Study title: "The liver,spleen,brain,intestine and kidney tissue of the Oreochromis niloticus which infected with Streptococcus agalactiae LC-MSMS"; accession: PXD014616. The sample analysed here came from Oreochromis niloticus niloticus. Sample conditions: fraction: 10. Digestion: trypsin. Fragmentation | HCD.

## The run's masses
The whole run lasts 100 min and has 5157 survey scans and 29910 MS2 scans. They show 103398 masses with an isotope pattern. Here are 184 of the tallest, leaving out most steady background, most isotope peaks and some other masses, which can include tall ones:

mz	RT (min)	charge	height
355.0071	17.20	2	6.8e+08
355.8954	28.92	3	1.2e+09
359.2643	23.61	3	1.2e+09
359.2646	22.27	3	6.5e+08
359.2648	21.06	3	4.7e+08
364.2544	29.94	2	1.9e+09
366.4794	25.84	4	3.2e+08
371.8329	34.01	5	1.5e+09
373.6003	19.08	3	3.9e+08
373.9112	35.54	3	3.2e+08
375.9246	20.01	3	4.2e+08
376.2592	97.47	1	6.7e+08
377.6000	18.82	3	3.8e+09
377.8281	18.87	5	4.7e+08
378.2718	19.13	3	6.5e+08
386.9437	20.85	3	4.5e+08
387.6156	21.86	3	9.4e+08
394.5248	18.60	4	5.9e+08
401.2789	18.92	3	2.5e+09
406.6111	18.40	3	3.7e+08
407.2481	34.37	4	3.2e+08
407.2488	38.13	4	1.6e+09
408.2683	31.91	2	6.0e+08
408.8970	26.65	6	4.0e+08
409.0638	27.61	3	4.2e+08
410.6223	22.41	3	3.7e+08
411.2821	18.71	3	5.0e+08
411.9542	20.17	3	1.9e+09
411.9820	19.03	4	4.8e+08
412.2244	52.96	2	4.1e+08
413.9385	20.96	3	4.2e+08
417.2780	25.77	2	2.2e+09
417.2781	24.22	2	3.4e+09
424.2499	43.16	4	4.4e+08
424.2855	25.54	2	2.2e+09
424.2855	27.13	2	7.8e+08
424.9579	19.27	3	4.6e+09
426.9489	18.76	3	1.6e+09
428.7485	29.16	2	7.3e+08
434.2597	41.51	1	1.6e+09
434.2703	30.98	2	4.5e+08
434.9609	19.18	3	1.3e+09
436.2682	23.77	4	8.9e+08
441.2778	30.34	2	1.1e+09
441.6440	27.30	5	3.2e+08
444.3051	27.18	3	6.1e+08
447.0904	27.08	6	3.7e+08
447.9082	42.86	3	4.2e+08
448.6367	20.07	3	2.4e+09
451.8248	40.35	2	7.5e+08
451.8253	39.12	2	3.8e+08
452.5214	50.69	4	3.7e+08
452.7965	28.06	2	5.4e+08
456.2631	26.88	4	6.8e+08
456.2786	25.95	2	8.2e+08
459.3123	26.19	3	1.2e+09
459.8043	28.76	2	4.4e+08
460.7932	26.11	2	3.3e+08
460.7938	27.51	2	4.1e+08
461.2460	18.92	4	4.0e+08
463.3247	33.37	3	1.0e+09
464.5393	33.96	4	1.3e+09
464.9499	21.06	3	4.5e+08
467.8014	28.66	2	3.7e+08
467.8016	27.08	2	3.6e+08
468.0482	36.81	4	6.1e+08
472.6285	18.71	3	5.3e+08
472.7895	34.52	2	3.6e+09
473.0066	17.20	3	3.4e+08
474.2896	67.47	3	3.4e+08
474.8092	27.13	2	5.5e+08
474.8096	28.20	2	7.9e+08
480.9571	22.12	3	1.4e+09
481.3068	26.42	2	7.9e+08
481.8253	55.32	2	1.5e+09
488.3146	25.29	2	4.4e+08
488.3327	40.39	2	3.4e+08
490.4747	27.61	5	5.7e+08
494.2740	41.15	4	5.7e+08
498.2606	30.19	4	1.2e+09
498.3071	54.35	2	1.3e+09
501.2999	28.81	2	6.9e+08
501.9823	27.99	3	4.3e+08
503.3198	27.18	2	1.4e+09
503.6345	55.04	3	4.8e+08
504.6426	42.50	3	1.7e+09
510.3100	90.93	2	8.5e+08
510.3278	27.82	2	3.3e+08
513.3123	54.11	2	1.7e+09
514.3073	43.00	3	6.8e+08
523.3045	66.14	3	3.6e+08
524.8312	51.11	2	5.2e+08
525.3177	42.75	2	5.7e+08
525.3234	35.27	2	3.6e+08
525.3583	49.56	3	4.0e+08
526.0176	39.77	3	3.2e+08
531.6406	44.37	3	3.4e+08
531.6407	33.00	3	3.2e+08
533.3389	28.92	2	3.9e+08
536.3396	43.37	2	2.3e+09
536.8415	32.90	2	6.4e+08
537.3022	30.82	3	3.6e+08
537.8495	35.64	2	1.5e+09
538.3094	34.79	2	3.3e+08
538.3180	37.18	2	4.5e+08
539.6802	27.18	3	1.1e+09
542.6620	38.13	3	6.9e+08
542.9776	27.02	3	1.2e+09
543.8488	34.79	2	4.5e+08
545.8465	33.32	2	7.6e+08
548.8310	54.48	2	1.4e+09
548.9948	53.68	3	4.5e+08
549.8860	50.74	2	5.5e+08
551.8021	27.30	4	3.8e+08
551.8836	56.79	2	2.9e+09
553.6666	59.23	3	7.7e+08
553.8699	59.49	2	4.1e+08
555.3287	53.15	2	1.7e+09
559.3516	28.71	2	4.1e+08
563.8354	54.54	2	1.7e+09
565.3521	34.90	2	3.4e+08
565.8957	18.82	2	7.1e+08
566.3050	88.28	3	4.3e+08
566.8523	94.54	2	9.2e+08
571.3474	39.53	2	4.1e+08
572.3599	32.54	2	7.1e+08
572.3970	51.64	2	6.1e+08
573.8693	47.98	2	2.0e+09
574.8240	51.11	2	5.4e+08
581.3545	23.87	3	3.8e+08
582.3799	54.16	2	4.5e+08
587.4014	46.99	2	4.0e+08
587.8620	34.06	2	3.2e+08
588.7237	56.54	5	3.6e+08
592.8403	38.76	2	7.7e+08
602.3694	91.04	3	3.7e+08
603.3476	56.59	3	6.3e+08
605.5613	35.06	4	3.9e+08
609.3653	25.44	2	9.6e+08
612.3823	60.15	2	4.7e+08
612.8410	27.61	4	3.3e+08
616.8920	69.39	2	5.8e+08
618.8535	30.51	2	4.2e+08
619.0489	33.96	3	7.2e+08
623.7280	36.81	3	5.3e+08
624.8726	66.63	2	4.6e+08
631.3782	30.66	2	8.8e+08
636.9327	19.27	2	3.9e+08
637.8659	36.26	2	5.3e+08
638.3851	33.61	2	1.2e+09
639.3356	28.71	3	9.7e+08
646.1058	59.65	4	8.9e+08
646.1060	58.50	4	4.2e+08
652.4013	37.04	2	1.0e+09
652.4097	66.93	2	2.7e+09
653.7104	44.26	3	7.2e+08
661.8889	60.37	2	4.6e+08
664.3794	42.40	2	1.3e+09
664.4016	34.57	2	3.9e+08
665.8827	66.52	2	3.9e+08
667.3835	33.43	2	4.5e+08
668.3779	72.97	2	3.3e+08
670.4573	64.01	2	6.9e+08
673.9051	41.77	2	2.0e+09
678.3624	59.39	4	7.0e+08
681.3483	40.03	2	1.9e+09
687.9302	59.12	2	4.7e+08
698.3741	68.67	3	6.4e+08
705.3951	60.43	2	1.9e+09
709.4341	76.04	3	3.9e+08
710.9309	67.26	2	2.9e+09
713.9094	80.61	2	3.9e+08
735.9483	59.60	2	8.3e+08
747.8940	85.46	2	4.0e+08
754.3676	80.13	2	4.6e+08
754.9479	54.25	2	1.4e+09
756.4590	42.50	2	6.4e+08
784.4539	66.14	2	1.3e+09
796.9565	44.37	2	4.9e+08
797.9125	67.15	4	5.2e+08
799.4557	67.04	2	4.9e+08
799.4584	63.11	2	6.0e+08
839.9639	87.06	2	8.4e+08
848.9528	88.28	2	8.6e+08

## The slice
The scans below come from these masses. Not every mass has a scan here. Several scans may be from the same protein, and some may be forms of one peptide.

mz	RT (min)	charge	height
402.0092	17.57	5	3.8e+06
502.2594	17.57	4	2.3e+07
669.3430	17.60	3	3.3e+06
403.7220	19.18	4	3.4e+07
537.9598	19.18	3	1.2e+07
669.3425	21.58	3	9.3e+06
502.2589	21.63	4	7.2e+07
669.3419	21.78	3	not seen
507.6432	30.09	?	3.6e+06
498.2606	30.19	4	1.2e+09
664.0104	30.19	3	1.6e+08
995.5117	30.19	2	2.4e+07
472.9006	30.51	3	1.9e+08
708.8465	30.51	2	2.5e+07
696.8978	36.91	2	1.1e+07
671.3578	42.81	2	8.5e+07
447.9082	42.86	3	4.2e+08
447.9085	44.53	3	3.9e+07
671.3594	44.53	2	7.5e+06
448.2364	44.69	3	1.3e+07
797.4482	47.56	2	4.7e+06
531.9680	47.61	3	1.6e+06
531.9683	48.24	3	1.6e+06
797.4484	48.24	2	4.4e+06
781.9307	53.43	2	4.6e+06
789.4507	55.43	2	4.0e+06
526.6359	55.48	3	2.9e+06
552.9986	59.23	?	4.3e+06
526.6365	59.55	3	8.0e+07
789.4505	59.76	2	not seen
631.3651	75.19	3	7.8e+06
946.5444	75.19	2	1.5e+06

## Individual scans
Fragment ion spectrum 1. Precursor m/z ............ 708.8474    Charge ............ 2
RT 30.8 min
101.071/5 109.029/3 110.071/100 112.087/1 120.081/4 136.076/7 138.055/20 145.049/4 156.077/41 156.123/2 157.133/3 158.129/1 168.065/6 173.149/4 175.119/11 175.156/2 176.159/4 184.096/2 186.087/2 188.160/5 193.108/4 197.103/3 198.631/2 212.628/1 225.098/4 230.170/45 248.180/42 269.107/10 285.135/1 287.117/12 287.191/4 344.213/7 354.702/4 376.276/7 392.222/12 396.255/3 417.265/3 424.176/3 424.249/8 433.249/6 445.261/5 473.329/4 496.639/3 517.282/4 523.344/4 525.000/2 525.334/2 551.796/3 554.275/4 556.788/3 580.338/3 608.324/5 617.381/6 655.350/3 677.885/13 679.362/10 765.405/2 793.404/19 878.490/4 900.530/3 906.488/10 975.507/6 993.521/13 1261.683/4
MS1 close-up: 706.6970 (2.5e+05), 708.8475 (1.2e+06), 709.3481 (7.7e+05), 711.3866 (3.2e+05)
Ions assigned: 156.077 -> y1, 287.117 -> y2, 424.176 -> y3, 344.213 -> b1, 445.261 -> b2, 608.324 -> b3, 679.362 -> b4, 793.404 -> b5, 906.488 -> b6, 993.521 -> b7, 269.107 -> y2-H2O, 975.507 -> b7-H2O, 556.788 -> b8-H2O 2+, 417.265 -> a2, 765.405 -> a5, 878.490 -> a6, 186.087 -> int. AN, 197.103 -> int. SH-CO, 225.098 -> int. SH, 110.071 -> imm(H), 136.076 -> imm(Y), 230.170 -> cleaved tag
Interpretation: (+229.16)-NTYANLSHMH (confidence 0.99)
From: Hemoglobin subunit epsilon 1 (HBE1, A0A669DNM1) (or a close relative)

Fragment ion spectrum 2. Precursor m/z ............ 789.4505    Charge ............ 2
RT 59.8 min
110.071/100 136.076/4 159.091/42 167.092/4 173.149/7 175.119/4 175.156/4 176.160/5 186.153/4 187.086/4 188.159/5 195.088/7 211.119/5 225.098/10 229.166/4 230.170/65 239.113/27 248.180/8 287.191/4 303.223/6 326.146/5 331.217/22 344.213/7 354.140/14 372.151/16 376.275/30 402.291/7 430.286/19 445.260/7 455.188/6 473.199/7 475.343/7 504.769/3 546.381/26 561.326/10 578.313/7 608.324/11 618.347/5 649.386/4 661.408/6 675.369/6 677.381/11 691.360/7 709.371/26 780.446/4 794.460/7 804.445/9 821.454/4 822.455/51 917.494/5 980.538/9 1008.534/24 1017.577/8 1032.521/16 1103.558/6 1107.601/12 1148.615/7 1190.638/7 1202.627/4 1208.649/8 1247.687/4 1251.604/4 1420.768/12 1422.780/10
Ions assigned: 376.275 -> y1, 475.343 -> y2, 546.381 -> y3, 661.408 -> y4, 1017.577 -> y8, 1148.615 -> y9, 1247.687 -> y10, 331.217 -> b1, 430.286 -> b2, 561.326 -> b3, 618.347 -> b4, 675.369 -> b5, 917.494 -> b7, 1032.521 -> b8, 1103.558 -> b9, 1202.627 -> b10, 303.223 -> a1, 402.291 -> a2, 780.446 -> parent-H2O 2+, 230.170 -> cleaved tag
Interpretation: (+229.16)-TVMGGLEN(+0.98)AVK(+229.16) (confidence 0.99)
From: Hemoglobin subunit epsilon 1 (HBE1, A0A669DNM1) (or a close relative)

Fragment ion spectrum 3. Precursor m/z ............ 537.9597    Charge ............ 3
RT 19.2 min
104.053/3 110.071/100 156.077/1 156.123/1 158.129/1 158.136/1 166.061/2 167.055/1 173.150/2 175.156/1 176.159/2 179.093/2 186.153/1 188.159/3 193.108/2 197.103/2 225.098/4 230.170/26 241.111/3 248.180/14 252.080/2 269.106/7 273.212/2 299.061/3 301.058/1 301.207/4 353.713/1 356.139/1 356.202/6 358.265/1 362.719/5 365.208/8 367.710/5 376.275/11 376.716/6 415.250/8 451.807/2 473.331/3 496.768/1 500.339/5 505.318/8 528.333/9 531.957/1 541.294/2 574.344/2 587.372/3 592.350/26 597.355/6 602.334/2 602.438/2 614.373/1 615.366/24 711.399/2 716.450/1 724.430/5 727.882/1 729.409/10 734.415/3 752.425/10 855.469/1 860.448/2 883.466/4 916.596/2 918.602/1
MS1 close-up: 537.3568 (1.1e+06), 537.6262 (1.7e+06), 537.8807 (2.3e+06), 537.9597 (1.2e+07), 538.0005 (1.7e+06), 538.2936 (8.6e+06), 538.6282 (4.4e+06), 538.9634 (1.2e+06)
Ions assigned: 376.275 -> y1, 505.318 -> y2, 592.350 -> y3, 729.409 -> y4, 365.208 -> y4 2+, 860.448 -> y5, 301.207 -> b1, 415.250 -> b2, 528.333 -> b3, 615.366 -> b4, 752.425 -> b5, 376.716 -> b5 2+, 883.466 -> b6, 358.265 -> y1-H2O, 574.344 -> y3-H2O, 711.399 -> y4-H2O, 356.202 -> y4-H2O 2+, 597.355 -> b4-H2O, 734.415 -> b5-H2O, 367.710 -> b5-H2O 2+, 273.212 -> a1, 500.339 -> a3, 587.372 -> a4, 724.430 -> a5, 855.469 -> a6, 531.957 -> parent-H2O 3+, 197.103 -> int. SH-CO, 225.098 -> int. SH, 241.111 -> int. HM-CO, 269.106 -> int. HM, 356.139 -> int. SHM, 104.053 -> imm(M), 110.071 -> imm(H), 230.170 -> cleaved tag
Interpretation: (+229.16)-ANLSHMHSEK(+229.16) (confidence 0.99)
From: Hemoglobin subunit epsilon 1 (HBE1, A0A669DNM1) (or a close relative)

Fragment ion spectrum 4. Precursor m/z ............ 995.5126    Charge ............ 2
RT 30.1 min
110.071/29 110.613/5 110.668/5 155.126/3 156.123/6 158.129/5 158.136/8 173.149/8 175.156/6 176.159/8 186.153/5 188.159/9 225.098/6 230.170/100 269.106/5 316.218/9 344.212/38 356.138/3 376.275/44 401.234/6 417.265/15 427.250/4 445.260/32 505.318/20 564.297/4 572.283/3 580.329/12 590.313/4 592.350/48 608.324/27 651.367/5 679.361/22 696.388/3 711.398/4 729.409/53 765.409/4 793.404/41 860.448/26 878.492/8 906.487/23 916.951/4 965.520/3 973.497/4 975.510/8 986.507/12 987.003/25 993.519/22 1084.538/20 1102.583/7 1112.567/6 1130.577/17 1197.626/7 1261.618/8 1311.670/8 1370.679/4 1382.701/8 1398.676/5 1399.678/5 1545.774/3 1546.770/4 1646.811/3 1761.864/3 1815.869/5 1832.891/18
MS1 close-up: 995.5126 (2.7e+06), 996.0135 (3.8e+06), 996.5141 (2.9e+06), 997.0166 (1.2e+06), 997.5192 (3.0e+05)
Against scan 3, this peptide measures about 378.15 Da heavier. Shared peaks include scan 3's y1, y2, y3, y4 and y5. Shifted by that mass: scan 3's b1 to 679.361 (b4 here), b2 to 793.404 (b5 here), b3 to 906.487 (b6 here), b4 to 993.519 (b7 here), b5 to 1130.577 (b8 here).
Ions assigned: 376.275 -> y1, 505.318 -> y2, 592.350 -> y3, 729.409 -> y4, 860.448 -> y5, 1084.538 -> y7, 1197.626 -> y8, 1311.670 -> y9, 1382.701 -> y10, 1545.774 -> y11, 1646.811 -> y12, 344.212 -> b1, 445.260 -> b2, 608.324 -> b3, 679.361 -> b4, 793.404 -> b5, 906.487 -> b6, 993.519 -> b7, 1130.577 -> b8, 1261.618 -> b9, 1398.676 -> b10, 711.398 -> y4-H2O, 427.250 -> b2-H2O, 590.313 -> b3-H2O, 975.510 -> b7-H2O, 1112.567 -> b8-H2O, 316.218 -> a1, 417.265 -> a2, 580.329 -> a3, 651.367 -> a4, 765.409 -> a5, 878.492 -> a6, 965.520 -> a7, 1102.583 -> a8, 1370.679 -> a10, 986.507 -> parent-H2O 2+, 987.003 -> parent-NH3 2+, 225.098 -> int. SH, 269.106 -> int. HM, 356.138 -> int. SHM, 110.071 -> imm(H), 230.170 -> cleaved tag, 1399.678 -> b10 isotope, 1546.770 -> y11 isotope
Interpretation: (+229.16)-NTYANLSHMHSEK(+229.16) (confidence 0.99)
From: Hemoglobin subunit epsilon 1 (HBE1, A0A669DNM1) (or a close relative)

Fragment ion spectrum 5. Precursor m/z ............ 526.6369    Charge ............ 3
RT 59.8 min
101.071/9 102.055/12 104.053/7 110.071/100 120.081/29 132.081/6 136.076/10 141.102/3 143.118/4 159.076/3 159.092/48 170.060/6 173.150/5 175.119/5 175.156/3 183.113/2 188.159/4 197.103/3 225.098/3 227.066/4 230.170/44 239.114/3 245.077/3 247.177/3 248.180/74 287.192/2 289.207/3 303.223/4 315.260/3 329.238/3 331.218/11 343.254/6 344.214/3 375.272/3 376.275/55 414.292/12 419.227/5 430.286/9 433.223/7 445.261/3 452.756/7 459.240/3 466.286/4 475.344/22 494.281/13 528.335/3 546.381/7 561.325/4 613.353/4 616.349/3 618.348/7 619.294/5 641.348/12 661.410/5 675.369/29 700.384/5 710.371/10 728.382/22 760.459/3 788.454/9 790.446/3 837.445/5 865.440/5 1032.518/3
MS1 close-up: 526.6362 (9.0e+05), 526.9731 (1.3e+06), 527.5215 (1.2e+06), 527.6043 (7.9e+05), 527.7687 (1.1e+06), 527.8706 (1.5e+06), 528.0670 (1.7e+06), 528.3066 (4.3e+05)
Same neutral mass as scan 2, in a different charge state and at about the same time. The peaks in common include that scan's b3, b4, b5, b8, y1, y2, y3 and y4.
Ions assigned: 376.275 -> y1, 475.344 -> y2, 546.381 -> y3, 661.410 -> y4, 790.446 -> y5, 331.218 -> b1, 430.286 -> b2, 561.325 -> b3, 618.348 -> b4, 675.369 -> b5, 788.454 -> b6, 1032.518 -> b8, 303.223 -> a1, 760.459 -> a6, 102.055 -> imm(E), 104.053 -> imm(M), 230.170 -> cleaved tag
Interpretation: (+229.16)-TVMGGLEN(+0.98)AVK(+229.16) (confidence 0.99)
From: Hemoglobin subunit epsilon 1 (HBE1, A0A669DNM1) (or a close relative)

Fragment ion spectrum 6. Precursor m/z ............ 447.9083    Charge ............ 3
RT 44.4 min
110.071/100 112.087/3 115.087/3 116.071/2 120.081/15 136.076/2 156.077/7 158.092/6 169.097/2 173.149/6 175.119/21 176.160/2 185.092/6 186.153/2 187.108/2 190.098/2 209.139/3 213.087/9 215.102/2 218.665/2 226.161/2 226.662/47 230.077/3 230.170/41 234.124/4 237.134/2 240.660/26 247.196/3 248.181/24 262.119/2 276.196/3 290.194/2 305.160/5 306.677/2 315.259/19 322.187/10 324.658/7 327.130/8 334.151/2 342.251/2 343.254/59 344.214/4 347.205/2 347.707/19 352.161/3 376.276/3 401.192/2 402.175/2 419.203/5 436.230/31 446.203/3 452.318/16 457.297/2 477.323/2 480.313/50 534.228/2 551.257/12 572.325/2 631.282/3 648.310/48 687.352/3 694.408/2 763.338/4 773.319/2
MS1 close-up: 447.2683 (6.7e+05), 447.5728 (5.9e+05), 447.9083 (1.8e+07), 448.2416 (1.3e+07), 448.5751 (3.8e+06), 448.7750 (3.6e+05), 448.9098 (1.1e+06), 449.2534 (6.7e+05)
Ions assigned: 175.119 -> y1, 322.187 -> y2, 436.230 -> y3, 551.257 -> y4, 648.310 -> y5, 324.658 -> y5 2+, 763.338 -> y6, 343.254 -> b1, 480.313 -> b2, 240.660 -> b2 2+, 290.194 -> b3 2+, 694.408 -> b4, 347.707 -> b4 2+, 158.092 -> y1-NH3, 305.160 -> y2-NH3, 419.203 -> y3-NH3, 534.228 -> y4-NH3, 631.282 -> y5-NH3, 315.259 -> a1, 452.318 -> a2, 185.092 -> int. DP-CO, 187.108 -> int. VD-CO, 209.139 -> int. HV-CO, 213.087 -> int. DP, 215.102 -> int. VD, 230.077 -> int. DN, 234.124 -> int. NF-CO, 237.134 -> int. HV, 262.119 -> int. NF, 327.130 -> int. PDN, 352.161 -> int. HVD, 110.071 -> imm(H), 112.087 -> imm(R-NH3), 120.081 -> imm(F), 230.170 -> cleaved tag
Interpretation: (+229.16)-LHVDPDNFR (confidence 0.99)
From: Hemoglobin subunit epsilon 1 (HBE1, A0A669DNM1) (or a close relative)

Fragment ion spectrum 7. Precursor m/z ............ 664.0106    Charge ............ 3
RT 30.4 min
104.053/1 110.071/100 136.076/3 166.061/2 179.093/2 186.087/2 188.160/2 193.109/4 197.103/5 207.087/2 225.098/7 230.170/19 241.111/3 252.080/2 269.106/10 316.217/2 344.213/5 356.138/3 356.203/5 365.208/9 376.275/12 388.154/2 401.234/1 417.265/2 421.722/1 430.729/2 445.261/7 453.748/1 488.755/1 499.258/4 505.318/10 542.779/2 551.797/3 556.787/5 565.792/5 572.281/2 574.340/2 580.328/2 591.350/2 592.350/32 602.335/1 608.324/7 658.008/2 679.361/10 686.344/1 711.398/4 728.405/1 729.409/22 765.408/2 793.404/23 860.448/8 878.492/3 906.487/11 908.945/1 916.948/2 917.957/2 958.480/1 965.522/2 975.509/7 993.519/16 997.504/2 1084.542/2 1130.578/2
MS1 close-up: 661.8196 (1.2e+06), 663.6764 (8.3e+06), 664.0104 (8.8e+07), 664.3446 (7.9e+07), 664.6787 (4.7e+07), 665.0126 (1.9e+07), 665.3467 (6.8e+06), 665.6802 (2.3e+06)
The same neutral mass as scan 4, in a different charge state and at about the same time. Shared peaks include scan 4's b7, b8, y1, y2, y3, y4, y5 and y7.
Ions assigned: 376.275 -> y1, 505.318 -> y2, 592.350 -> y3, 729.409 -> y4, 365.208 -> y4 2+, 860.448 -> y5, 430.729 -> y5 2+, 997.504 -> y6, 499.258 -> y6 2+, 1084.542 -> y7, 542.779 -> y7 2+, 344.213 -> b1, 445.261 -> b2, 608.324 -> b3, 679.361 -> b4, 793.404 -> b5, 906.487 -> b6, 993.519 -> b7, 1130.578 -> b8, 565.792 -> b8 2+, 574.340 -> y3-H2O, 711.398 -> y4-H2O, 356.203 -> y4-H2O 2+, 421.722 -> y5-H2O 2+, 975.509 -> b7-H2O, 556.787 -> b8-H2O 2+, 316.217 -> a1, 417.265 -> a2, 580.328 -> a3, 765.408 -> a5, 878.492 -> a6, 965.522 -> a7, 658.008 -> parent-H2O 3+, 186.087 -> int. AN, 197.103 -> int. SH-CO, 207.087 -> int. SH-H2O, 225.098 -> int. SH, 241.111 -> int. HM-CO, 269.106 -> int. HM, 356.138 -> int. SHM, 104.053 -> imm(M), 110.071 -> imm(H), 136.076 -> imm(Y), 230.170 -> cleaved tag
Interpretation: (+229.16)-NTYANLSHMHSEK(+229.16) (confidence 0.99)
From: Hemoglobin subunit epsilon 1 (HBE1, A0A669DNM1) (or a close relative)

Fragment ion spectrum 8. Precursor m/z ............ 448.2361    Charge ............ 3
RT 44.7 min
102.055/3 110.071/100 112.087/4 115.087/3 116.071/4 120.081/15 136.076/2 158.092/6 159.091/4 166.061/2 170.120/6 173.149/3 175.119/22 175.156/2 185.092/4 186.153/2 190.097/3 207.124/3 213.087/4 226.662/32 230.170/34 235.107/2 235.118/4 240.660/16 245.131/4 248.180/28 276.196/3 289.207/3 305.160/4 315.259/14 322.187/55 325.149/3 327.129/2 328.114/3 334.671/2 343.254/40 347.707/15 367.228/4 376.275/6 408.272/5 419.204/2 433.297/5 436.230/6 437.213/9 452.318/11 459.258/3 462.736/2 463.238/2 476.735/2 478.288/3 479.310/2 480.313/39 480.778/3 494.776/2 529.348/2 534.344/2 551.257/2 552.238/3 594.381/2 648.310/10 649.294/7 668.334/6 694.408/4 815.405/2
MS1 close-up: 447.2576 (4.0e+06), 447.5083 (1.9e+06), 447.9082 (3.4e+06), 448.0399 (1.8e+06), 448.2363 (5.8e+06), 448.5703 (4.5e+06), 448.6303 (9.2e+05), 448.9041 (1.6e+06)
Relative to scan 6, the neutral mass is about 0.98 Da heavier. Recurring here: scan 6's b1, b2, b2 2+, b4, b4 2+, y1 and y2. Moved by the same mass, divided by the ion's charge: scan 6's y3 to 437.213, y4 to 552.238, y5 to 649.294, y5 2+ to 325.149.
Ions assigned: 175.119 -> y1, 322.187 -> y2, 437.213 -> y3, 552.238 -> y4, 649.294 -> y5, 325.149 -> y5 2+, 343.254 -> b1, 480.313 -> b2, 240.660 -> b2 2+, 694.408 -> b4, 347.707 -> b4 2+, 158.092 -> y1-NH3, 305.160 -> y2-NH3, 419.204 -> y3-H2O, 315.259 -> a1, 452.318 -> a2, 185.092 -> int. DP-CO, 213.087 -> int. DP, 328.114 -> int. DPD, 110.071 -> imm(H), 112.087 -> imm(R-NH3), 120.081 -> imm(F), 230.170 -> cleaved tag
Interpretation: (+229.16)-LHVDPDN(+0.98)FR (confidence 0.98)
From: Hemoglobin subunit epsilon 1 (HBE1, A0A669DNM1) (or a close relative)

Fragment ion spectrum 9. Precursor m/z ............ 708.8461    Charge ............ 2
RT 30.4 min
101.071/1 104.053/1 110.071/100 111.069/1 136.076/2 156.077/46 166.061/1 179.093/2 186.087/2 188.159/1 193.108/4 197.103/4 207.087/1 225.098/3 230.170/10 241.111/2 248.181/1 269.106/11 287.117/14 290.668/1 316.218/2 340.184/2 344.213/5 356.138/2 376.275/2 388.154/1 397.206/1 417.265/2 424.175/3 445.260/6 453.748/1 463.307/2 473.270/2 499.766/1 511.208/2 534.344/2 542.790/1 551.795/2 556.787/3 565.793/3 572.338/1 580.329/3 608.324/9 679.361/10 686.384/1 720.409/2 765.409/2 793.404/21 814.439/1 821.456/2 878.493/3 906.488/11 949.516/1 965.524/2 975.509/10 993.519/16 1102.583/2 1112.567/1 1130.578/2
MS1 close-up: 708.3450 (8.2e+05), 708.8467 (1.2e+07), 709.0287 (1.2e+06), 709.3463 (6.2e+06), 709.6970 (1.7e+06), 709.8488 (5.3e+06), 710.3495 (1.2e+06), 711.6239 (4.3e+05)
The same precursor as scan 1 and at about the same time. The peaks in common include that scan's b3, b4, b5, b6, b7, y1, y2 and y3.
Ions assigned: 156.077 -> y1, 287.117 -> y2, 424.175 -> y3, 511.208 -> y4, 344.213 -> b1, 445.260 -> b2, 608.324 -> b3, 679.361 -> b4, 793.404 -> b5, 906.488 -> b6, 993.519 -> b7, 1130.578 -> b8, 565.793 -> b8 2+, 269.106 -> y2-H2O, 975.509 -> b7-H2O, 1112.567 -> b8-H2O, 556.787 -> b8-H2O 2+, 316.218 -> a1, 417.265 -> a2, 580.329 -> a3, 765.409 -> a5, 878.493 -> a6, 965.524 -> a7, 1102.583 -> a8, 186.087 -> int. AN, 197.103 -> int. SH-CO, 207.087 -> int. SH-H2O, 225.098 -> int. SH, 356.138 -> int. SHM, 104.053 -> imm(M), 110.071 -> imm(H), 136.076 -> imm(Y), 230.170 -> cleaved tag
Interpretation: (+229.16)-NTYANLSHMH (confidence 0.99)
From: Hemoglobin subunit epsilon 1 (HBE1, A0A669DNM1) (or a close relative)

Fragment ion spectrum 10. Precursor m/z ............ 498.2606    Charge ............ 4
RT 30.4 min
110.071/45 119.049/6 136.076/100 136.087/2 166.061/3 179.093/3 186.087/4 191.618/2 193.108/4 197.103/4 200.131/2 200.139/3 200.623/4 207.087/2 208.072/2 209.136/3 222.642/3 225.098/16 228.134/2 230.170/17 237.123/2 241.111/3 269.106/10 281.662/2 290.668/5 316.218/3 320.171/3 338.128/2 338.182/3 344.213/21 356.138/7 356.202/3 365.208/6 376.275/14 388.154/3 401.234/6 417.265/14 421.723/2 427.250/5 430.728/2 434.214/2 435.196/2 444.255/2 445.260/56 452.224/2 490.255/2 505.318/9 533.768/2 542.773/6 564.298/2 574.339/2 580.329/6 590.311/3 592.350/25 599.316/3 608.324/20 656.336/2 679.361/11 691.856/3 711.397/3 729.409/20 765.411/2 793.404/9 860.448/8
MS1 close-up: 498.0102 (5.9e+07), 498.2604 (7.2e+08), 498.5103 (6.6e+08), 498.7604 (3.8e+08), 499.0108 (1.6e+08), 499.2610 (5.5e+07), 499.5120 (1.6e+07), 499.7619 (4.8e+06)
The same neutral mass as scan 4, at another charge and at about the same time. Shared peaks include that scan's b3, b4, b5, y1, y2, y3, y4 and y5.
Ions assigned: 376.275 -> y1, 505.318 -> y2, 592.350 -> y3, 729.409 -> y4, 365.208 -> y4 2+, 860.448 -> y5, 430.728 -> y5 2+, 542.773 -> y7 2+, 599.316 -> y8 2+, 656.336 -> y9 2+, 691.856 -> y10 2+, 344.213 -> b1, 445.260 -> b2, 608.324 -> b3, 679.361 -> b4, 793.404 -> b5, 574.339 -> y3-H2O, 711.397 -> y4-H2O, 356.202 -> y4-H2O 2+, 421.723 -> y5-H2O 2+, 490.255 -> y6-H2O 2+, 533.768 -> y7-H2O 2+, 427.250 -> b2-H2O, 590.311 -> b3-H2O, 316.218 -> a1, 417.265 -> a2, 580.329 -> a3, 765.411 -> a5, 186.087 -> int. AN, 197.103 -> int. SH-CO, 200.139 -> int. NL-CO, 207.087 -> int. SH-H2O, 225.098 -> int. SH, 228.134 -> int. NL, 241.111 -> int. HM-CO, 269.106 -> int. HM, 320.171 -> int. LSH-H2O, 338.128 -> int. SHM-H2O, 338.182 -> int. LSH, 356.138 -> int. SHM, 452.224 -> int. NLSH, 110.071 -> imm(H), 136.076 -> imm(Y), 230.170 -> cleaved tag
Interpretation: (+229.16)-NTYANLSHMHSEK(+229.16) (confidence 0.99)
From: Hemoglobin subunit epsilon 1 (HBE1, A0A669DNM1) (or a close relative)

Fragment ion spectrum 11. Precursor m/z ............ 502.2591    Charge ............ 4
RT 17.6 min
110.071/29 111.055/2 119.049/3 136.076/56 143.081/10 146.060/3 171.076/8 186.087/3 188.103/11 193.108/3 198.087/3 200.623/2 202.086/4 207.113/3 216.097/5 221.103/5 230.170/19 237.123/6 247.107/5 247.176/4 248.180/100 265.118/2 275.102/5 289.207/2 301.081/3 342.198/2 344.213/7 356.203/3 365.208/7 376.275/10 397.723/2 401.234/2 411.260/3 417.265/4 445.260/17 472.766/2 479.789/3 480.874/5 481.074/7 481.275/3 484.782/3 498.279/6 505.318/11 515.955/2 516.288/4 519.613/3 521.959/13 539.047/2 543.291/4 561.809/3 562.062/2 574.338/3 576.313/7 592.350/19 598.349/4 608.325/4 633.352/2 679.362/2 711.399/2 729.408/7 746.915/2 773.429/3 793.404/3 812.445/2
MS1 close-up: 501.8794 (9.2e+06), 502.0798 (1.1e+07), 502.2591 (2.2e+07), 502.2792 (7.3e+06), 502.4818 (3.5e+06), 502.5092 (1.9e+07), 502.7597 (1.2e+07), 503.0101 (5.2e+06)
Relative to scan 10, the neutral mass is about 15.99 Da heavier. Recurring here: that scan's b3, b4, b5, y1, y2, y3, y4 and y4 2+.
Ions assigned: 376.275 -> y1, 505.318 -> y2, 592.350 -> y3, 729.408 -> y4, 365.208 -> y4 2+, 344.213 -> b1, 445.260 -> b2, 608.325 -> b3, 679.362 -> b4, 793.404 -> b5, 574.338 -> y3-H2O, 711.399 -> y4-H2O, 356.203 -> y4-H2O 2+, 812.445 -> y5-CH4SO, 417.265 -> a2, 110.071 -> imm(H), 136.076 -> imm(Y), 230.170 -> cleaved tag
Interpretation: (+229.16)-NTYANLSHM(+15.99)HSEK(+229.16) (confidence 0.98)
From: Hemoglobin subunit epsilon 1 (HBE1, A0A669DNM1) (or a close relative)

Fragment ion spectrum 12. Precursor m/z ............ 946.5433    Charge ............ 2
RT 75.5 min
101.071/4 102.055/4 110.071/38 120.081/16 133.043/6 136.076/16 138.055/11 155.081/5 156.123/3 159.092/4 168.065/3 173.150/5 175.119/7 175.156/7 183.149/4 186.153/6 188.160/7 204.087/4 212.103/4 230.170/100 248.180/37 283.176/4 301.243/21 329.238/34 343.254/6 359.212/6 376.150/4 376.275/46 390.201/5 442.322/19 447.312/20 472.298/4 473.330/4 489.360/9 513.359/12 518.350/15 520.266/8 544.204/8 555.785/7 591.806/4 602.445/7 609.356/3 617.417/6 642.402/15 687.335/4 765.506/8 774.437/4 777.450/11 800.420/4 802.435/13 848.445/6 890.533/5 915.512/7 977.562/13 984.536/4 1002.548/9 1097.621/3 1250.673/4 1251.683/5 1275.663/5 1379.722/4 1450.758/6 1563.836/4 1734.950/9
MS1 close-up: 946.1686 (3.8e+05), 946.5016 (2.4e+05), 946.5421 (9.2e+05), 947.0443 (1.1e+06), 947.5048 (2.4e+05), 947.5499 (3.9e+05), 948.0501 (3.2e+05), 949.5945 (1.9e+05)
Ions assigned: 376.275 -> y1, 447.312 -> y2, 518.350 -> y3, 617.417 -> y4, 777.450 -> y5, 890.533 -> y6, 977.562 -> y7, 1250.673 -> y9, 1379.722 -> y10, 1450.758 -> y11, 1563.836 -> y12, 329.238 -> b1, 442.322 -> b2, 513.359 -> b3, 642.402 -> b4, 802.435 -> b5, 915.512 -> b6, 1002.548 -> b7, 1275.663 -> b9, 984.536 -> b7-H2O, 1097.621 -> b8-H2O, 301.243 -> a1, 774.437 -> a5, 102.055 -> imm(E), 133.043 -> imm(C(cam)), 230.170 -> cleaved tag, 1251.683 -> y9 isotope
Interpretation: (+229.16)-VLAEC(+57.02)ISLC(+57.02)VAAK(+229.16) (confidence 0.99)
From: Hemoglobin subunit epsilon 1 (HBE1, A0A669DNM1) (or a close relative)

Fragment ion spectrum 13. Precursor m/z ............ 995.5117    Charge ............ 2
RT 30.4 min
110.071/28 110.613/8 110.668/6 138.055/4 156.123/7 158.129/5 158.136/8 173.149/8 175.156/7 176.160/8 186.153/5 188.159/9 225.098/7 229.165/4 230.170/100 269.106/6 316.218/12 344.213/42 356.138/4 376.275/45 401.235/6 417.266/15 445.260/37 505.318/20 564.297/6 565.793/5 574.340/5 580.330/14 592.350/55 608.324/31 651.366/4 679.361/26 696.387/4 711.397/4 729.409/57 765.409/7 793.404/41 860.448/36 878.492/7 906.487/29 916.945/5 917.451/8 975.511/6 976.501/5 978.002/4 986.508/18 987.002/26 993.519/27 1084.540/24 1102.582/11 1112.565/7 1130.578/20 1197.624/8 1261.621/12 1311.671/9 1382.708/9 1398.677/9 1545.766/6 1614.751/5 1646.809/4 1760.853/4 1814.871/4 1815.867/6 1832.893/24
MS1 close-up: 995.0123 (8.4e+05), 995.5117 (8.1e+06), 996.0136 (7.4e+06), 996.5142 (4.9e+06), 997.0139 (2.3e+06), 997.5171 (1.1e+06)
Same neutral mass as scan 7, in a different charge state and at about the same time. Recurring here: that scan's b8, b8 2+, y1, y2, y3, y4, y5 and y7.
Ions assigned: 376.275 -> y1, 505.318 -> y2, 592.350 -> y3, 729.409 -> y4, 860.448 -> y5, 1084.540 -> y7, 1197.624 -> y8, 1311.671 -> y9, 1382.708 -> y10, 1545.766 -> y11, 1646.809 -> y12, 344.213 -> b1, 445.260 -> b2, 608.324 -> b3, 679.361 -> b4, 793.404 -> b5, 906.487 -> b6, 993.519 -> b7, 1130.578 -> b8, 565.793 -> b8 2+, 1261.621 -> b9, 1398.677 -> b10, 1614.751 -> b12, 574.340 -> y3-H2O, 711.397 -> y4-H2O, 975.511 -> b7-H2O, 976.501 -> b7-NH3, 1112.565 -> b8-H2O, 316.218 -> a1, 417.266 -> a2, 580.330 -> a3, 651.366 -> a4, 765.409 -> a5, 878.492 -> a6, 1102.582 -> a8, 986.508 -> parent-H2O 2+, 987.002 -> parent-NH3 2+, 225.098 -> int. SH, 269.106 -> int. HM, 356.138 -> int. SHM, 110.071 -> imm(H), 230.170 -> cleaved tag
Interpretation: (+229.16)-NTYANLSHMHSEK(+229.16) (confidence 0.99)
From: Hemoglobin subunit epsilon 1 (HBE1, A0A669DNM1) (or a close relative)

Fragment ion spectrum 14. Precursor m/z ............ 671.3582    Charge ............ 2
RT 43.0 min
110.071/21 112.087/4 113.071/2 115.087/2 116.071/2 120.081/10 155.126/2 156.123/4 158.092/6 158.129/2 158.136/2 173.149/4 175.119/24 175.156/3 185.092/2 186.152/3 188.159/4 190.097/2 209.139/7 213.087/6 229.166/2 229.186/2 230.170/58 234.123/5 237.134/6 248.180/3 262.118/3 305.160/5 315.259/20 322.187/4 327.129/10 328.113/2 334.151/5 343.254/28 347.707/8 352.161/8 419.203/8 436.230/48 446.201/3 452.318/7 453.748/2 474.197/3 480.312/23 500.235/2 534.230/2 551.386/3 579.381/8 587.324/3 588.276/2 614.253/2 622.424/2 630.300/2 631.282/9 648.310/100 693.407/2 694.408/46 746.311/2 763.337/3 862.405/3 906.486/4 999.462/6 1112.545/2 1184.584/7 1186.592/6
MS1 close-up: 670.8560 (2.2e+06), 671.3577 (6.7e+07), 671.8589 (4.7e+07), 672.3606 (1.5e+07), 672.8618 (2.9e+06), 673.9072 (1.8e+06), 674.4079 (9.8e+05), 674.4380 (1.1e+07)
Same neutral mass as scan 6, at another charge. The peaks in common include scan 6's b2, b4, b4 2+, y1, y2, y3, y5 and y6.
Ions assigned: 175.119 -> y1, 322.187 -> y2, 436.230 -> y3, 648.310 -> y5, 763.337 -> y6, 862.405 -> y7, 999.462 -> y8, 500.235 -> y8 2+, 343.254 -> b1, 480.312 -> b2, 579.381 -> b3, 694.408 -> b4, 347.707 -> b4 2+, 906.486 -> b6, 453.748 -> b6 2+, 158.092 -> y1-NH3, 305.160 -> y2-NH3, 419.203 -> y3-NH3, 534.230 -> y4-NH3, 630.300 -> y5-H2O, 631.282 -> y5-NH3, 746.311 -> y6-NH3, 315.259 -> a1, 452.318 -> a2, 551.386 -> a3, 185.092 -> int. DP-CO, 209.139 -> int. HV-CO, 213.087 -> int. DP, 234.123 -> int. NF-CO, 237.134 -> int. HV, 262.118 -> int. NF, 327.129 -> int. PDN, 328.113 -> int. DPD, 352.161 -> int. HVD, 474.197 -> int. PDNF, 110.071 -> imm(H), 112.087 -> imm(R-NH3), 120.081 -> imm(F), 230.170 -> cleaved tag
Interpretation: (+229.16)-LHVDPDNFR (confidence 0.99)
From: Hemoglobin subunit epsilon 1 (HBE1, A0A669DNM1) (or a close relative)

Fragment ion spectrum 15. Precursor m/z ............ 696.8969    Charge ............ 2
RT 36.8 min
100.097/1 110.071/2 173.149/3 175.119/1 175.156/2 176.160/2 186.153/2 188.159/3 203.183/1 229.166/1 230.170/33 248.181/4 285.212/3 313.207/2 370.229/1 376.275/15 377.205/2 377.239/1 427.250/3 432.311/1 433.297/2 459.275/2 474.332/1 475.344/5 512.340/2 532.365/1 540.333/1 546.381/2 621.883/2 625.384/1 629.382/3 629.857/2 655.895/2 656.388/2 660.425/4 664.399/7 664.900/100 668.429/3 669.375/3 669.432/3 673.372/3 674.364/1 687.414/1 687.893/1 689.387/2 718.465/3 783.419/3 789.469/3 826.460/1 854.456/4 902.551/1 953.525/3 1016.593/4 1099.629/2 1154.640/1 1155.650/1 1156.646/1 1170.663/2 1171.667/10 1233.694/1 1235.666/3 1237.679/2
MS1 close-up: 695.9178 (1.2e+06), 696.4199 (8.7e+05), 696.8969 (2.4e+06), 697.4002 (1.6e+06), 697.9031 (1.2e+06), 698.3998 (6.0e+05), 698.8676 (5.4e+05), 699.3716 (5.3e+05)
Against scan 2, this peptide measures about 185.11 Da lighter. Recurring here: scan 2's y1, y2 and y3.
Ions assigned: 376.275 -> y1, 475.344 -> y2, 546.381 -> y3, 660.425 -> y4, 789.469 -> y5, 902.551 -> y6, 1016.593 -> y8, 377.205 -> b1, 370.229 -> b2-CH4SO, 427.250 -> b3-CH4SO, 540.333 -> b4-CH4SO, 669.375 -> b5-CH4SO, 783.419 -> b6-CH4SO, 854.456 -> b7-CH4SO, 953.525 -> b8-CH4SO, 664.900 -> parent-CH4SO 2+, 687.893 -> parent-H2O 2+, 230.170 -> cleaved tag
Interpretation: (+229.16)-M(+15.99)GGLENAVK(+229.16) (confidence 0.90)
From: Hemoglobin subunit epsilon 1 (HBE1, A0A669DNM1) (or a close relative)

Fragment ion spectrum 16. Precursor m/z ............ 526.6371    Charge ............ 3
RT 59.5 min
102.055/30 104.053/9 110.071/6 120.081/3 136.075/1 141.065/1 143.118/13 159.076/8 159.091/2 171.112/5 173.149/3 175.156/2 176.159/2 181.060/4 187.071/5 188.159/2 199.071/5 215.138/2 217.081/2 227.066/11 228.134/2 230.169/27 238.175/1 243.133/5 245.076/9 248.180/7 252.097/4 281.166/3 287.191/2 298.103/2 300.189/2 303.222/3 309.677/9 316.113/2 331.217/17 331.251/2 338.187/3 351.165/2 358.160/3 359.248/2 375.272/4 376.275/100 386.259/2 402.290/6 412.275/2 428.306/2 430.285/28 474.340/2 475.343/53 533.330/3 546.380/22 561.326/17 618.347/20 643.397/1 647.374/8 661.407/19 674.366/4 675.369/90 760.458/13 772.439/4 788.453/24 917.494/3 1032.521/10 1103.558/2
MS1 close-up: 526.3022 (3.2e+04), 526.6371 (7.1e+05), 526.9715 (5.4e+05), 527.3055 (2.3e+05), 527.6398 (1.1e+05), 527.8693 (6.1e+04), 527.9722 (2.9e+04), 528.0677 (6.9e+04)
Same precursor as scan 5 and at about the same time. Recurring here: that scan's b4, b5, b6, b8, y1, y2, y3 and y4.
Ions assigned: 376.275 -> y1, 475.343 -> y2, 238.175 -> y2 2+, 546.380 -> y3, 661.407 -> y4, 331.217 -> b1, 430.285 -> b2, 561.326 -> b3, 618.347 -> b4, 675.369 -> b5, 788.453 -> b6, 917.494 -> b7, 1032.521 -> b8, 1103.558 -> b9, 359.248 -> y1-NH3, 643.397 -> y4-H2O, 772.439 -> y5-H2O, 412.275 -> b2-H2O, 303.222 -> a1, 402.290 -> a2, 533.330 -> a3, 647.374 -> a5, 760.458 -> a6, 143.118 -> int. GL-CO, 159.076 -> int. N(+0.98)A-CO, 171.112 -> int. GL, 187.071 -> int. N(+0.98)A, 215.138 -> int. LE-CO, 217.081 -> int. EN(+0.98)-CO, 227.066 -> int. EN(+0.98)-H2O, 228.134 -> int. GGL, 243.133 -> int. LE, 245.076 -> int. EN(+0.98), 298.103 -> int. EN(+0.98)A-H2O, 316.113 -> int. EN(+0.98)A, 358.160 -> int. LEN(+0.98), 102.055 -> imm(E), 104.053 -> imm(M), 230.169 -> cleaved tag
Interpretation: (+229.16)-TVMGGLEN(+0.98)AVK(+229.16) (confidence 0.99)
From: Hemoglobin subunit epsilon 1 (HBE1, A0A669DNM1) (or a close relative)

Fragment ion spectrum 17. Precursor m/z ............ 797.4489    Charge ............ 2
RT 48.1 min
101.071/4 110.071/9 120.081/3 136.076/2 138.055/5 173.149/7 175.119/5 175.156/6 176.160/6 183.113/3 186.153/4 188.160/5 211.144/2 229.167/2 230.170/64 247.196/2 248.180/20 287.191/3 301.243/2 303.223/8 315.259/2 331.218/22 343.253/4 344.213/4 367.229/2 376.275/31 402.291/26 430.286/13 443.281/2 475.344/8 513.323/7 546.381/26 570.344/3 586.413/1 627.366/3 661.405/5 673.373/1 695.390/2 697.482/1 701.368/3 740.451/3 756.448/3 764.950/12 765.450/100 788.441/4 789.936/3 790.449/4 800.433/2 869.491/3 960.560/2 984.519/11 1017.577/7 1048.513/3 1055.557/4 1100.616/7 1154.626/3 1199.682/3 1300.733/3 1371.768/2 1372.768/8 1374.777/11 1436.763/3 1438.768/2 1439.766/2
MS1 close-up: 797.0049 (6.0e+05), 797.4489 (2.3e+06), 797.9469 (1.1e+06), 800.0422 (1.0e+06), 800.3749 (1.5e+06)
Against scan 16, the neutral mass is about 15.99 Da heavier. Shared peaks include scan 16's b1, b2, y1, y2, y3 and y4. Moved by the same mass: scan 16's b8 to 1048.513.
Ions assigned: 376.275 -> y1, 475.344 -> y2, 546.381 -> y3, 661.405 -> y4, 790.449 -> y5, 960.560 -> y7, 1017.577 -> y8, 331.218 -> b1, 430.286 -> b2, 1048.513 -> b8, 1100.616 -> y9-CH4SO, 1199.682 -> y10-CH4SO, 513.323 -> b3-CH4SO, 570.344 -> b4-CH4SO, 627.366 -> b5-CH4SO, 740.451 -> b6-CH4SO, 869.491 -> b7-CH4SO, 984.519 -> b8-CH4SO, 1055.557 -> b9-CH4SO, 1154.626 -> b10-CH4SO, 303.223 -> a1, 402.291 -> a2, 765.450 -> parent-CH4SO 2+, 788.441 -> parent-H2O 2+, 230.170 -> cleaved tag
Interpretation: (+229.16)-TVM(+15.99)GGLEN(+0.98)AVK(+229.16) (confidence 0.99)
From: Hemoglobin subunit epsilon 1 (HBE1, A0A669DNM1) (or a close relative)

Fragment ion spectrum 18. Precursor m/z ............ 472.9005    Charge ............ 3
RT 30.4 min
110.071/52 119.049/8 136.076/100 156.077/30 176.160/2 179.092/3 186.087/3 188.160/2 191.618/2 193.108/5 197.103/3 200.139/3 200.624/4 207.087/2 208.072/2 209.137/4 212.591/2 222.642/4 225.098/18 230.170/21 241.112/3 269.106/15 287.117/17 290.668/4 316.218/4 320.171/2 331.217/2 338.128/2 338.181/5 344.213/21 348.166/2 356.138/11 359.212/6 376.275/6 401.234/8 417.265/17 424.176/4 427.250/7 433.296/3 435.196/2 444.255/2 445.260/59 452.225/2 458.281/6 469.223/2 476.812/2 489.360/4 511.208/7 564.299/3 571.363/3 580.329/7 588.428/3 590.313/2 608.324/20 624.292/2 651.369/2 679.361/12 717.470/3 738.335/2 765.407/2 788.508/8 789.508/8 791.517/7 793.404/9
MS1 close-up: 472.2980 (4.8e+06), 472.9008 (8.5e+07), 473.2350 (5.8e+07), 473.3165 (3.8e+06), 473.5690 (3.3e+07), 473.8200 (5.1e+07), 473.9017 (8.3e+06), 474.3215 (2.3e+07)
Same neutral mass as scan 1, at another charge and at about the same time. Shared peaks include scan 1's b1, b2, b3, b4, b5, y1, y2 and y3.
Ions assigned: 156.077 -> y1, 287.117 -> y2, 424.176 -> y3, 212.591 -> y3 2+, 511.208 -> y4, 624.292 -> y5, 738.335 -> y6, 344.213 -> b1, 445.260 -> b2, 608.324 -> b3, 679.361 -> b4, 793.404 -> b5, 269.106 -> y2-H2O, 427.250 -> b2-H2O, 590.313 -> b3-H2O, 316.218 -> a1, 417.265 -> a2, 580.329 -> a3, 651.369 -> a4, 765.407 -> a5, 186.087 -> int. AN, 197.103 -> int. SH-CO, 207.087 -> int. SH-H2O, 225.098 -> int. SH, 320.171 -> int. LSH-H2O, 338.128 -> int. SHM-H2O, 338.181 -> int. LSH, 356.138 -> int. SHM, 452.225 -> int. NLSH, 469.223 -> int. LSHM, 110.071 -> imm(H), 136.076 -> imm(Y), 230.170 -> cleaved tag
Interpretation: (+229.16)-NTYANLSHMH (confidence 0.99)
From: Hemoglobin subunit epsilon 1 (HBE1, A0A669DNM1) (or a close relative)

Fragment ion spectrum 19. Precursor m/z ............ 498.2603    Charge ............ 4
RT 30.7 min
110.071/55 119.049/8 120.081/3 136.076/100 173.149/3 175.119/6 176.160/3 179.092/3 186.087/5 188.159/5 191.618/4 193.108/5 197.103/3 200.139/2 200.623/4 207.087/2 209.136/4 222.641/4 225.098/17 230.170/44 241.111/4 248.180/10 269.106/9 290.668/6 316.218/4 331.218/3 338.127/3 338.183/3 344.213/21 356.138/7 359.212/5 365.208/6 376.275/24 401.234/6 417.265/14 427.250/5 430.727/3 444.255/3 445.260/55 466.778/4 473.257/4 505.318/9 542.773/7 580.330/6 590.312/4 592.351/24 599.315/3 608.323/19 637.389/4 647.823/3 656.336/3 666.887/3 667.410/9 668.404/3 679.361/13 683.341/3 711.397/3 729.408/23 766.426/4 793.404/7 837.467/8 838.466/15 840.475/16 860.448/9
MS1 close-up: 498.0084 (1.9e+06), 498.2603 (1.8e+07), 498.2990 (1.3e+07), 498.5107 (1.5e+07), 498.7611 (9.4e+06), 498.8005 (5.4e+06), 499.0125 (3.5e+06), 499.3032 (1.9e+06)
The same precursor as scan 10 and at about the same time. Shared peaks include scan 10's y3, y4, y4 2+, y5, y5 2+, y7 2+, y8 2+ and y9 2+.
Ions assigned: 376.275 -> y1, 505.318 -> y2, 592.351 -> y3, 729.408 -> y4, 365.208 -> y4 2+, 860.448 -> y5, 430.727 -> y5 2+, 542.773 -> y7 2+, 599.315 -> y8 2+, 656.336 -> y9 2+, 344.213 -> b1, 445.260 -> b2, 608.323 -> b3, 679.361 -> b4, 793.404 -> b5, 711.397 -> y4-H2O, 647.823 -> y9-NH3 2+, 683.341 -> y10-NH3 2+, 427.250 -> b2-H2O, 590.312 -> b3-H2O, 316.218 -> a1, 417.265 -> a2, 580.330 -> a3, 186.087 -> int. AN, 197.103 -> int. SH-CO, 207.087 -> int. SH-H2O, 225.098 -> int. SH, 241.111 -> int. HM-CO, 269.106 -> int. HM, 338.127 -> int. SHM-H2O, 338.183 -> int. LSH, 356.138 -> int. SHM, 110.071 -> imm(H), 136.076 -> imm(Y), 230.170 -> cleaved tag
Interpretation: (+229.16)-NTYANLSHMHSEK(+229.16) (confidence 0.99)
From: Hemoglobin subunit epsilon 1 (HBE1, A0A669DNM1) (or a close relative)

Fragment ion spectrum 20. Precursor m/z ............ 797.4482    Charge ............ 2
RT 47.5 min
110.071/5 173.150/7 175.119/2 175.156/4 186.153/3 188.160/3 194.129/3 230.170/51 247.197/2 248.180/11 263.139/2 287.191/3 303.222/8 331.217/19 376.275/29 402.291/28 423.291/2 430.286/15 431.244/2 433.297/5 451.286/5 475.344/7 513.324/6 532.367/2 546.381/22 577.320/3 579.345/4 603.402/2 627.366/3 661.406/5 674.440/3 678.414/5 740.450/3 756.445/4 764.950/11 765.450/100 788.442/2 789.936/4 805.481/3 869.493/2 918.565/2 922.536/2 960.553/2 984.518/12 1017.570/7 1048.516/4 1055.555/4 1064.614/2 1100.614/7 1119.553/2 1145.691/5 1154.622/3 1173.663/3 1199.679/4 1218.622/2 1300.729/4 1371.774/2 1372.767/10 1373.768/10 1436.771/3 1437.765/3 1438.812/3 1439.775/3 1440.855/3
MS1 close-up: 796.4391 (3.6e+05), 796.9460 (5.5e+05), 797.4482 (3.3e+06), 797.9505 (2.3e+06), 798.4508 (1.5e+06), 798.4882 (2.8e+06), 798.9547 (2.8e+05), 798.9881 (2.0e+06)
The same precursor as scan 17. Recurring here: scan 17's b2, b8, y1, y2, y3, y4, y7 and y8.
Ions assigned: 376.275 -> y1, 475.344 -> y2, 546.381 -> y3, 661.406 -> y4, 960.553 -> y7, 1017.570 -> y8, 331.217 -> b1, 430.286 -> b2, 577.320 -> b3, 1048.516 -> b8, 1119.553 -> b9, 1218.622 -> b10, 1100.614 -> y9-CH4SO, 1199.679 -> y10-CH4SO, 513.324 -> b3-CH4SO, 627.366 -> b5-CH4SO, 740.450 -> b6-CH4SO, 869.493 -> b7-CH4SO, 984.518 -> b8-CH4SO, 1055.555 -> b9-CH4SO, 1154.622 -> b10-CH4SO, 303.222 -> a1, 402.291 -> a2, 765.450 -> parent-CH4SO 2+, 788.442 -> parent-H2O 2+, 230.170 -> cleaved tag
Interpretation: (+229.16)-TVM(+15.99)GGLEN(+0.98)AVK(+229.16) (confidence 0.99)
From: Hemoglobin subunit epsilon 1 (HBE1, A0A669DNM1) (or a close relative)

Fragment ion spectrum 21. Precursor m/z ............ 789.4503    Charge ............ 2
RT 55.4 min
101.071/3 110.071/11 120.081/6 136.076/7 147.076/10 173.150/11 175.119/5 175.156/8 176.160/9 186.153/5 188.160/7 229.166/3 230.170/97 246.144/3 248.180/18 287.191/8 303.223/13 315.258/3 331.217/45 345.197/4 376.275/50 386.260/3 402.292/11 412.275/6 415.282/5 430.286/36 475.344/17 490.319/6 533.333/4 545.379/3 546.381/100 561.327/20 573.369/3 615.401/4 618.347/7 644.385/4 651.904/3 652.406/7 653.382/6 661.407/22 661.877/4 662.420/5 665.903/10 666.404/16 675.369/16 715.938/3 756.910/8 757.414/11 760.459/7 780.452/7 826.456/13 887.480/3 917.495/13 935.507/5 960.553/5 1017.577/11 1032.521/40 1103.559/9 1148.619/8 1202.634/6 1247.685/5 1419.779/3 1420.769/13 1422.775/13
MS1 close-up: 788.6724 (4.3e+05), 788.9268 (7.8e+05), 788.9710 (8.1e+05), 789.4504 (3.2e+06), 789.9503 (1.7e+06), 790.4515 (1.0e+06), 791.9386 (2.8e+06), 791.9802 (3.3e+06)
The same precursor as scan 2, but 4 min earlier. Shared peaks include scan 2's b10, y1, y2, y3, y4, y8, y9 and y10.
Ions assigned: 376.275 -> y1, 475.344 -> y2, 546.381 -> y3, 661.407 -> y4, 960.553 -> y7, 1017.577 -> y8, 1148.619 -> y9, 1247.685 -> y10, 331.217 -> b1, 430.286 -> b2, 561.327 -> b3, 618.347 -> b4, 675.369 -> b5, 917.495 -> b7, 1032.521 -> b8, 1103.559 -> b9, 1202.634 -> b10, 644.385 -> y4-NH3, 412.275 -> b2-H2O, 303.223 -> a1, 402.292 -> a2, 533.333 -> a3, 780.452 -> parent-H2O 2+, 230.170 -> cleaved tag
Interpretation: (+229.16)-TVMGGLEN(+0.98)AVK(+229.16) (confidence 0.99)
From: Hemoglobin subunit epsilon 1 (HBE1, A0A669DNM1) (or a close relative)

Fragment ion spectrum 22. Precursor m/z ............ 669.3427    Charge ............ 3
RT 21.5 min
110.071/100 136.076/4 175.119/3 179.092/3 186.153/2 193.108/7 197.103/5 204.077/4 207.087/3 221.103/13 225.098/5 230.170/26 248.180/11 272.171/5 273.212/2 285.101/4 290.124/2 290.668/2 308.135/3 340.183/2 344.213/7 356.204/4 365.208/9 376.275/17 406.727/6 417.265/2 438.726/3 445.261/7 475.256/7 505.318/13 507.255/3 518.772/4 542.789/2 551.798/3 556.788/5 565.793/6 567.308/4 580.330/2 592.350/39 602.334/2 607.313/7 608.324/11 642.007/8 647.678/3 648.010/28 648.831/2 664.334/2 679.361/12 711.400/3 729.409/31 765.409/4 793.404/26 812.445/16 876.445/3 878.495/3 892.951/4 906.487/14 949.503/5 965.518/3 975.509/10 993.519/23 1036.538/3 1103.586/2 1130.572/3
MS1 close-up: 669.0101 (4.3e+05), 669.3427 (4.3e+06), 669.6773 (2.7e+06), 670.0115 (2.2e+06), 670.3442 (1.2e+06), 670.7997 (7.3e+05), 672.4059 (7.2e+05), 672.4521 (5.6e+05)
Same neutral mass as scan 11, at another charge, but 4 min later. The peaks in common include that scan's b3, b4, b5, y1, y2, y3, y4 and y4 2+.
Ions assigned: 376.275 -> y1, 505.318 -> y2, 592.350 -> y3, 729.409 -> y4, 365.208 -> y4 2+, 876.445 -> y5, 438.726 -> y5 2+, 507.255 -> y6 2+, 607.313 -> y8 2+, 664.334 -> y9 2+, 344.213 -> b1, 445.261 -> b2, 608.324 -> b3, 679.361 -> b4, 793.404 -> b5, 906.487 -> b6, 993.519 -> b7, 1130.572 -> b8, 565.793 -> b8 2+, 711.400 -> y4-H2O, 356.204 -> y4-H2O 2+, 812.445 -> y5-CH4SO, 406.727 -> y5-CH4SO 2+, 949.503 -> y6-CH4SO, 475.256 -> y6-CH4SO 2+, 1036.538 -> y7-CH4SO, 975.509 -> b7-H2O, 556.788 -> b8-H2O 2+, 417.265 -> a2, 580.330 -> a3, 765.409 -> a5, 878.495 -> a6, 965.518 -> a7, 648.010 -> parent-CH4SO 3+, 197.103 -> int. SH-CO, 207.087 -> int. SH-H2O, 225.098 -> int. SH, 285.101 -> int. HM(+15.99), 110.071 -> imm(H), 136.076 -> imm(Y), 230.170 -> cleaved tag
Interpretation: (+229.16)-NTYANLSHM(+15.99)HSEK(+229.16) (confidence 0.99)
From: Hemoglobin subunit epsilon 1 (HBE1, A0A669DNM1) (or a close relative)

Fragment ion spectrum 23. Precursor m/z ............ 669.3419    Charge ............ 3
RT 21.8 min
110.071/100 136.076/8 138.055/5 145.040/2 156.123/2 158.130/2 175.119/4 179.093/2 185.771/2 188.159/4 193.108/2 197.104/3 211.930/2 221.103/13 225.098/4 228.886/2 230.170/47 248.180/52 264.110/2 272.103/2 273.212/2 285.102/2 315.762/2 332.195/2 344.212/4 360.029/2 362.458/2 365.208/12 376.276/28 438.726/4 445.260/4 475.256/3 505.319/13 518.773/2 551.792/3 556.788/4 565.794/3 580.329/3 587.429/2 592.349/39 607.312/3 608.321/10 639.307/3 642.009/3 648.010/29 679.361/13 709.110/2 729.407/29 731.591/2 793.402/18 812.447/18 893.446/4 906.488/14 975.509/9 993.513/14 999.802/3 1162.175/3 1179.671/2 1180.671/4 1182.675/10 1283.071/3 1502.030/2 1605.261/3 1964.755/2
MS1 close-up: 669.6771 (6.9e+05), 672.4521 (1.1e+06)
Same precursor as scan 22 and at about the same time. The peaks in common include that scan's b8 2+, y1, y2, y3, y4, y4 2+, y5 2+ and y8 2+.
Ions assigned: 376.276 -> y1, 505.319 -> y2, 592.349 -> y3, 729.407 -> y4, 365.208 -> y4 2+, 438.726 -> y5 2+, 607.312 -> y8 2+, 344.212 -> b1, 445.260 -> b2, 608.321 -> b3, 679.361 -> b4, 793.402 -> b5, 906.488 -> b6, 993.513 -> b7, 565.794 -> b8 2+, 639.307 -> b9 2+, 812.447 -> y5-CH4SO, 975.509 -> b7-H2O, 556.788 -> b8-H2O 2+, 580.329 -> a3, 648.010 -> parent-CH4SO 3+, 197.104 -> int. SH-CO, 225.098 -> int. SH, 285.102 -> int. HM(+15.99), 110.071 -> imm(H), 136.076 -> imm(Y), 230.170 -> cleaved tag
Interpretation: (+229.16)-NTYANLSHM(+15.99)HSEK(+229.16) (confidence 0.99)
From: Hemoglobin subunit epsilon 1 (HBE1, A0A669DNM1) (or a close relative)

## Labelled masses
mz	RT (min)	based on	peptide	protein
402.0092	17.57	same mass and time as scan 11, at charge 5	(+229.16)-NTYANLSHM(+15.99)HSEK(+229.16)	HBE1 (or a close relative)
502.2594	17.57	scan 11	(+229.16)-NTYANLSHM(+15.99)HSEK(+229.16)	HBE1 (or a close relative)
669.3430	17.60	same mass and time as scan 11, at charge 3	(+229.16)-NTYANLSHM(+15.99)HSEK(+229.16)	HBE1 (or a close relative)
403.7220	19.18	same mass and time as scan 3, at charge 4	(+229.16)-ANLSHMHSEK(+229.16)	HBE1 (or a close relative)
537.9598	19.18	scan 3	(+229.16)-ANLSHMHSEK(+229.16)	HBE1 (or a close relative)
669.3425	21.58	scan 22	(+229.16)-NTYANLSHM(+15.99)HSEK(+229.16)	HBE1 (or a close relative)
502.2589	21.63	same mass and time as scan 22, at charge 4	(+229.16)-NTYANLSHM(+15.99)HSEK(+229.16)	HBE1 (or a close relative)
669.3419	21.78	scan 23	(+229.16)-NTYANLSHM(+15.99)HSEK(+229.16)	HBE1 (or a close relative)
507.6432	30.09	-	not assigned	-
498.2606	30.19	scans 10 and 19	(+229.16)-NTYANLSHMHSEK(+229.16)	HBE1 (or a close relative)
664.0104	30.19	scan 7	(+229.16)-NTYANLSHMHSEK(+229.16)	HBE1 (or a close relative)
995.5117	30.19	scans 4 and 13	(+229.16)-NTYANLSHMHSEK(+229.16)	HBE1 (or a close relative)
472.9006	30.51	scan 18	(+229.16)-NTYANLSHMH	HBE1 (or a close relative)
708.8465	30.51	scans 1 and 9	(+229.16)-NTYANLSHMH	HBE1 (or a close relative)
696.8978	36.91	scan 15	(+229.16)-M(+15.99)GGLENAVK(+229.16)	HBE1 (or a close relative)
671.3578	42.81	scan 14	(+229.16)-LHVDPDNFR	HBE1 (or a close relative)
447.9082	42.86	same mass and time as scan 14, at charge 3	(+229.16)-LHVDPDNFR	HBE1 (or a close relative)
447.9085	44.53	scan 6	(+229.16)-LHVDPDNFR	HBE1 (or a close relative)
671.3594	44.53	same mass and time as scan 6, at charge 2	(+229.16)-LHVDPDNFR	HBE1 (or a close relative)
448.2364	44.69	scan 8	(+229.16)-LHVDPDN(+0.98)FR	HBE1 (or a close relative)
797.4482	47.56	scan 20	(+229.16)-TVM(+15.99)GGLEN(+0.98)AVK(+229.16)	HBE1 (or a close relative)
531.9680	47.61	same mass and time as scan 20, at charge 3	(+229.16)-TVM(+15.99)GGLEN(+0.98)AVK(+229.16)	HBE1 (or a close relative)
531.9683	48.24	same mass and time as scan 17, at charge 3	(+229.16)-TVM(+15.99)GGLEN(+0.98)AVK(+229.16)	HBE1 (or a close relative)
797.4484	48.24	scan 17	(+229.16)-TVM(+15.99)GGLEN(+0.98)AVK(+229.16)	HBE1 (or a close relative)
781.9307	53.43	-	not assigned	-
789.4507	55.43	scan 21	(+229.16)-TVMGGLEN(+0.98)AVK(+229.16)	HBE1 (or a close relative)
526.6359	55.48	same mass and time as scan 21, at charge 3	(+229.16)-TVMGGLEN(+0.98)AVK(+229.16)	HBE1 (or a close relative)
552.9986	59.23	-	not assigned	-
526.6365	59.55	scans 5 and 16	(+229.16)-TVMGGLEN(+0.98)AVK(+229.16)	HBE1 (or a close relative)
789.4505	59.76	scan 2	(+229.16)-TVMGGLEN(+0.98)AVK(+229.16)	HBE1 (or a close relative)
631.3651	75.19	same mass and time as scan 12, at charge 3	(+229.16)-VLAEC(+57.02)ISLC(+57.02)VAAK(+229.16)	HBE1 (or a close relative)
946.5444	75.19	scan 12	(+229.16)-VLAEC(+57.02)ISLC(+57.02)VAAK(+229.16)	HBE1 (or a close relative)

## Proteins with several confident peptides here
- Scans 1, 2, 3, 4, 5, 6, 7, 8, 9, 10, 11, 12, 13, 14, 15, 16, 17, 18, 19, 20, 21, 22 and 23: 7 peptides of Hemoglobin subunit epsilon 1 (HBE1, A0A669DNM1). These scans cover residues 67-77 and 84-118 of its 148 residues.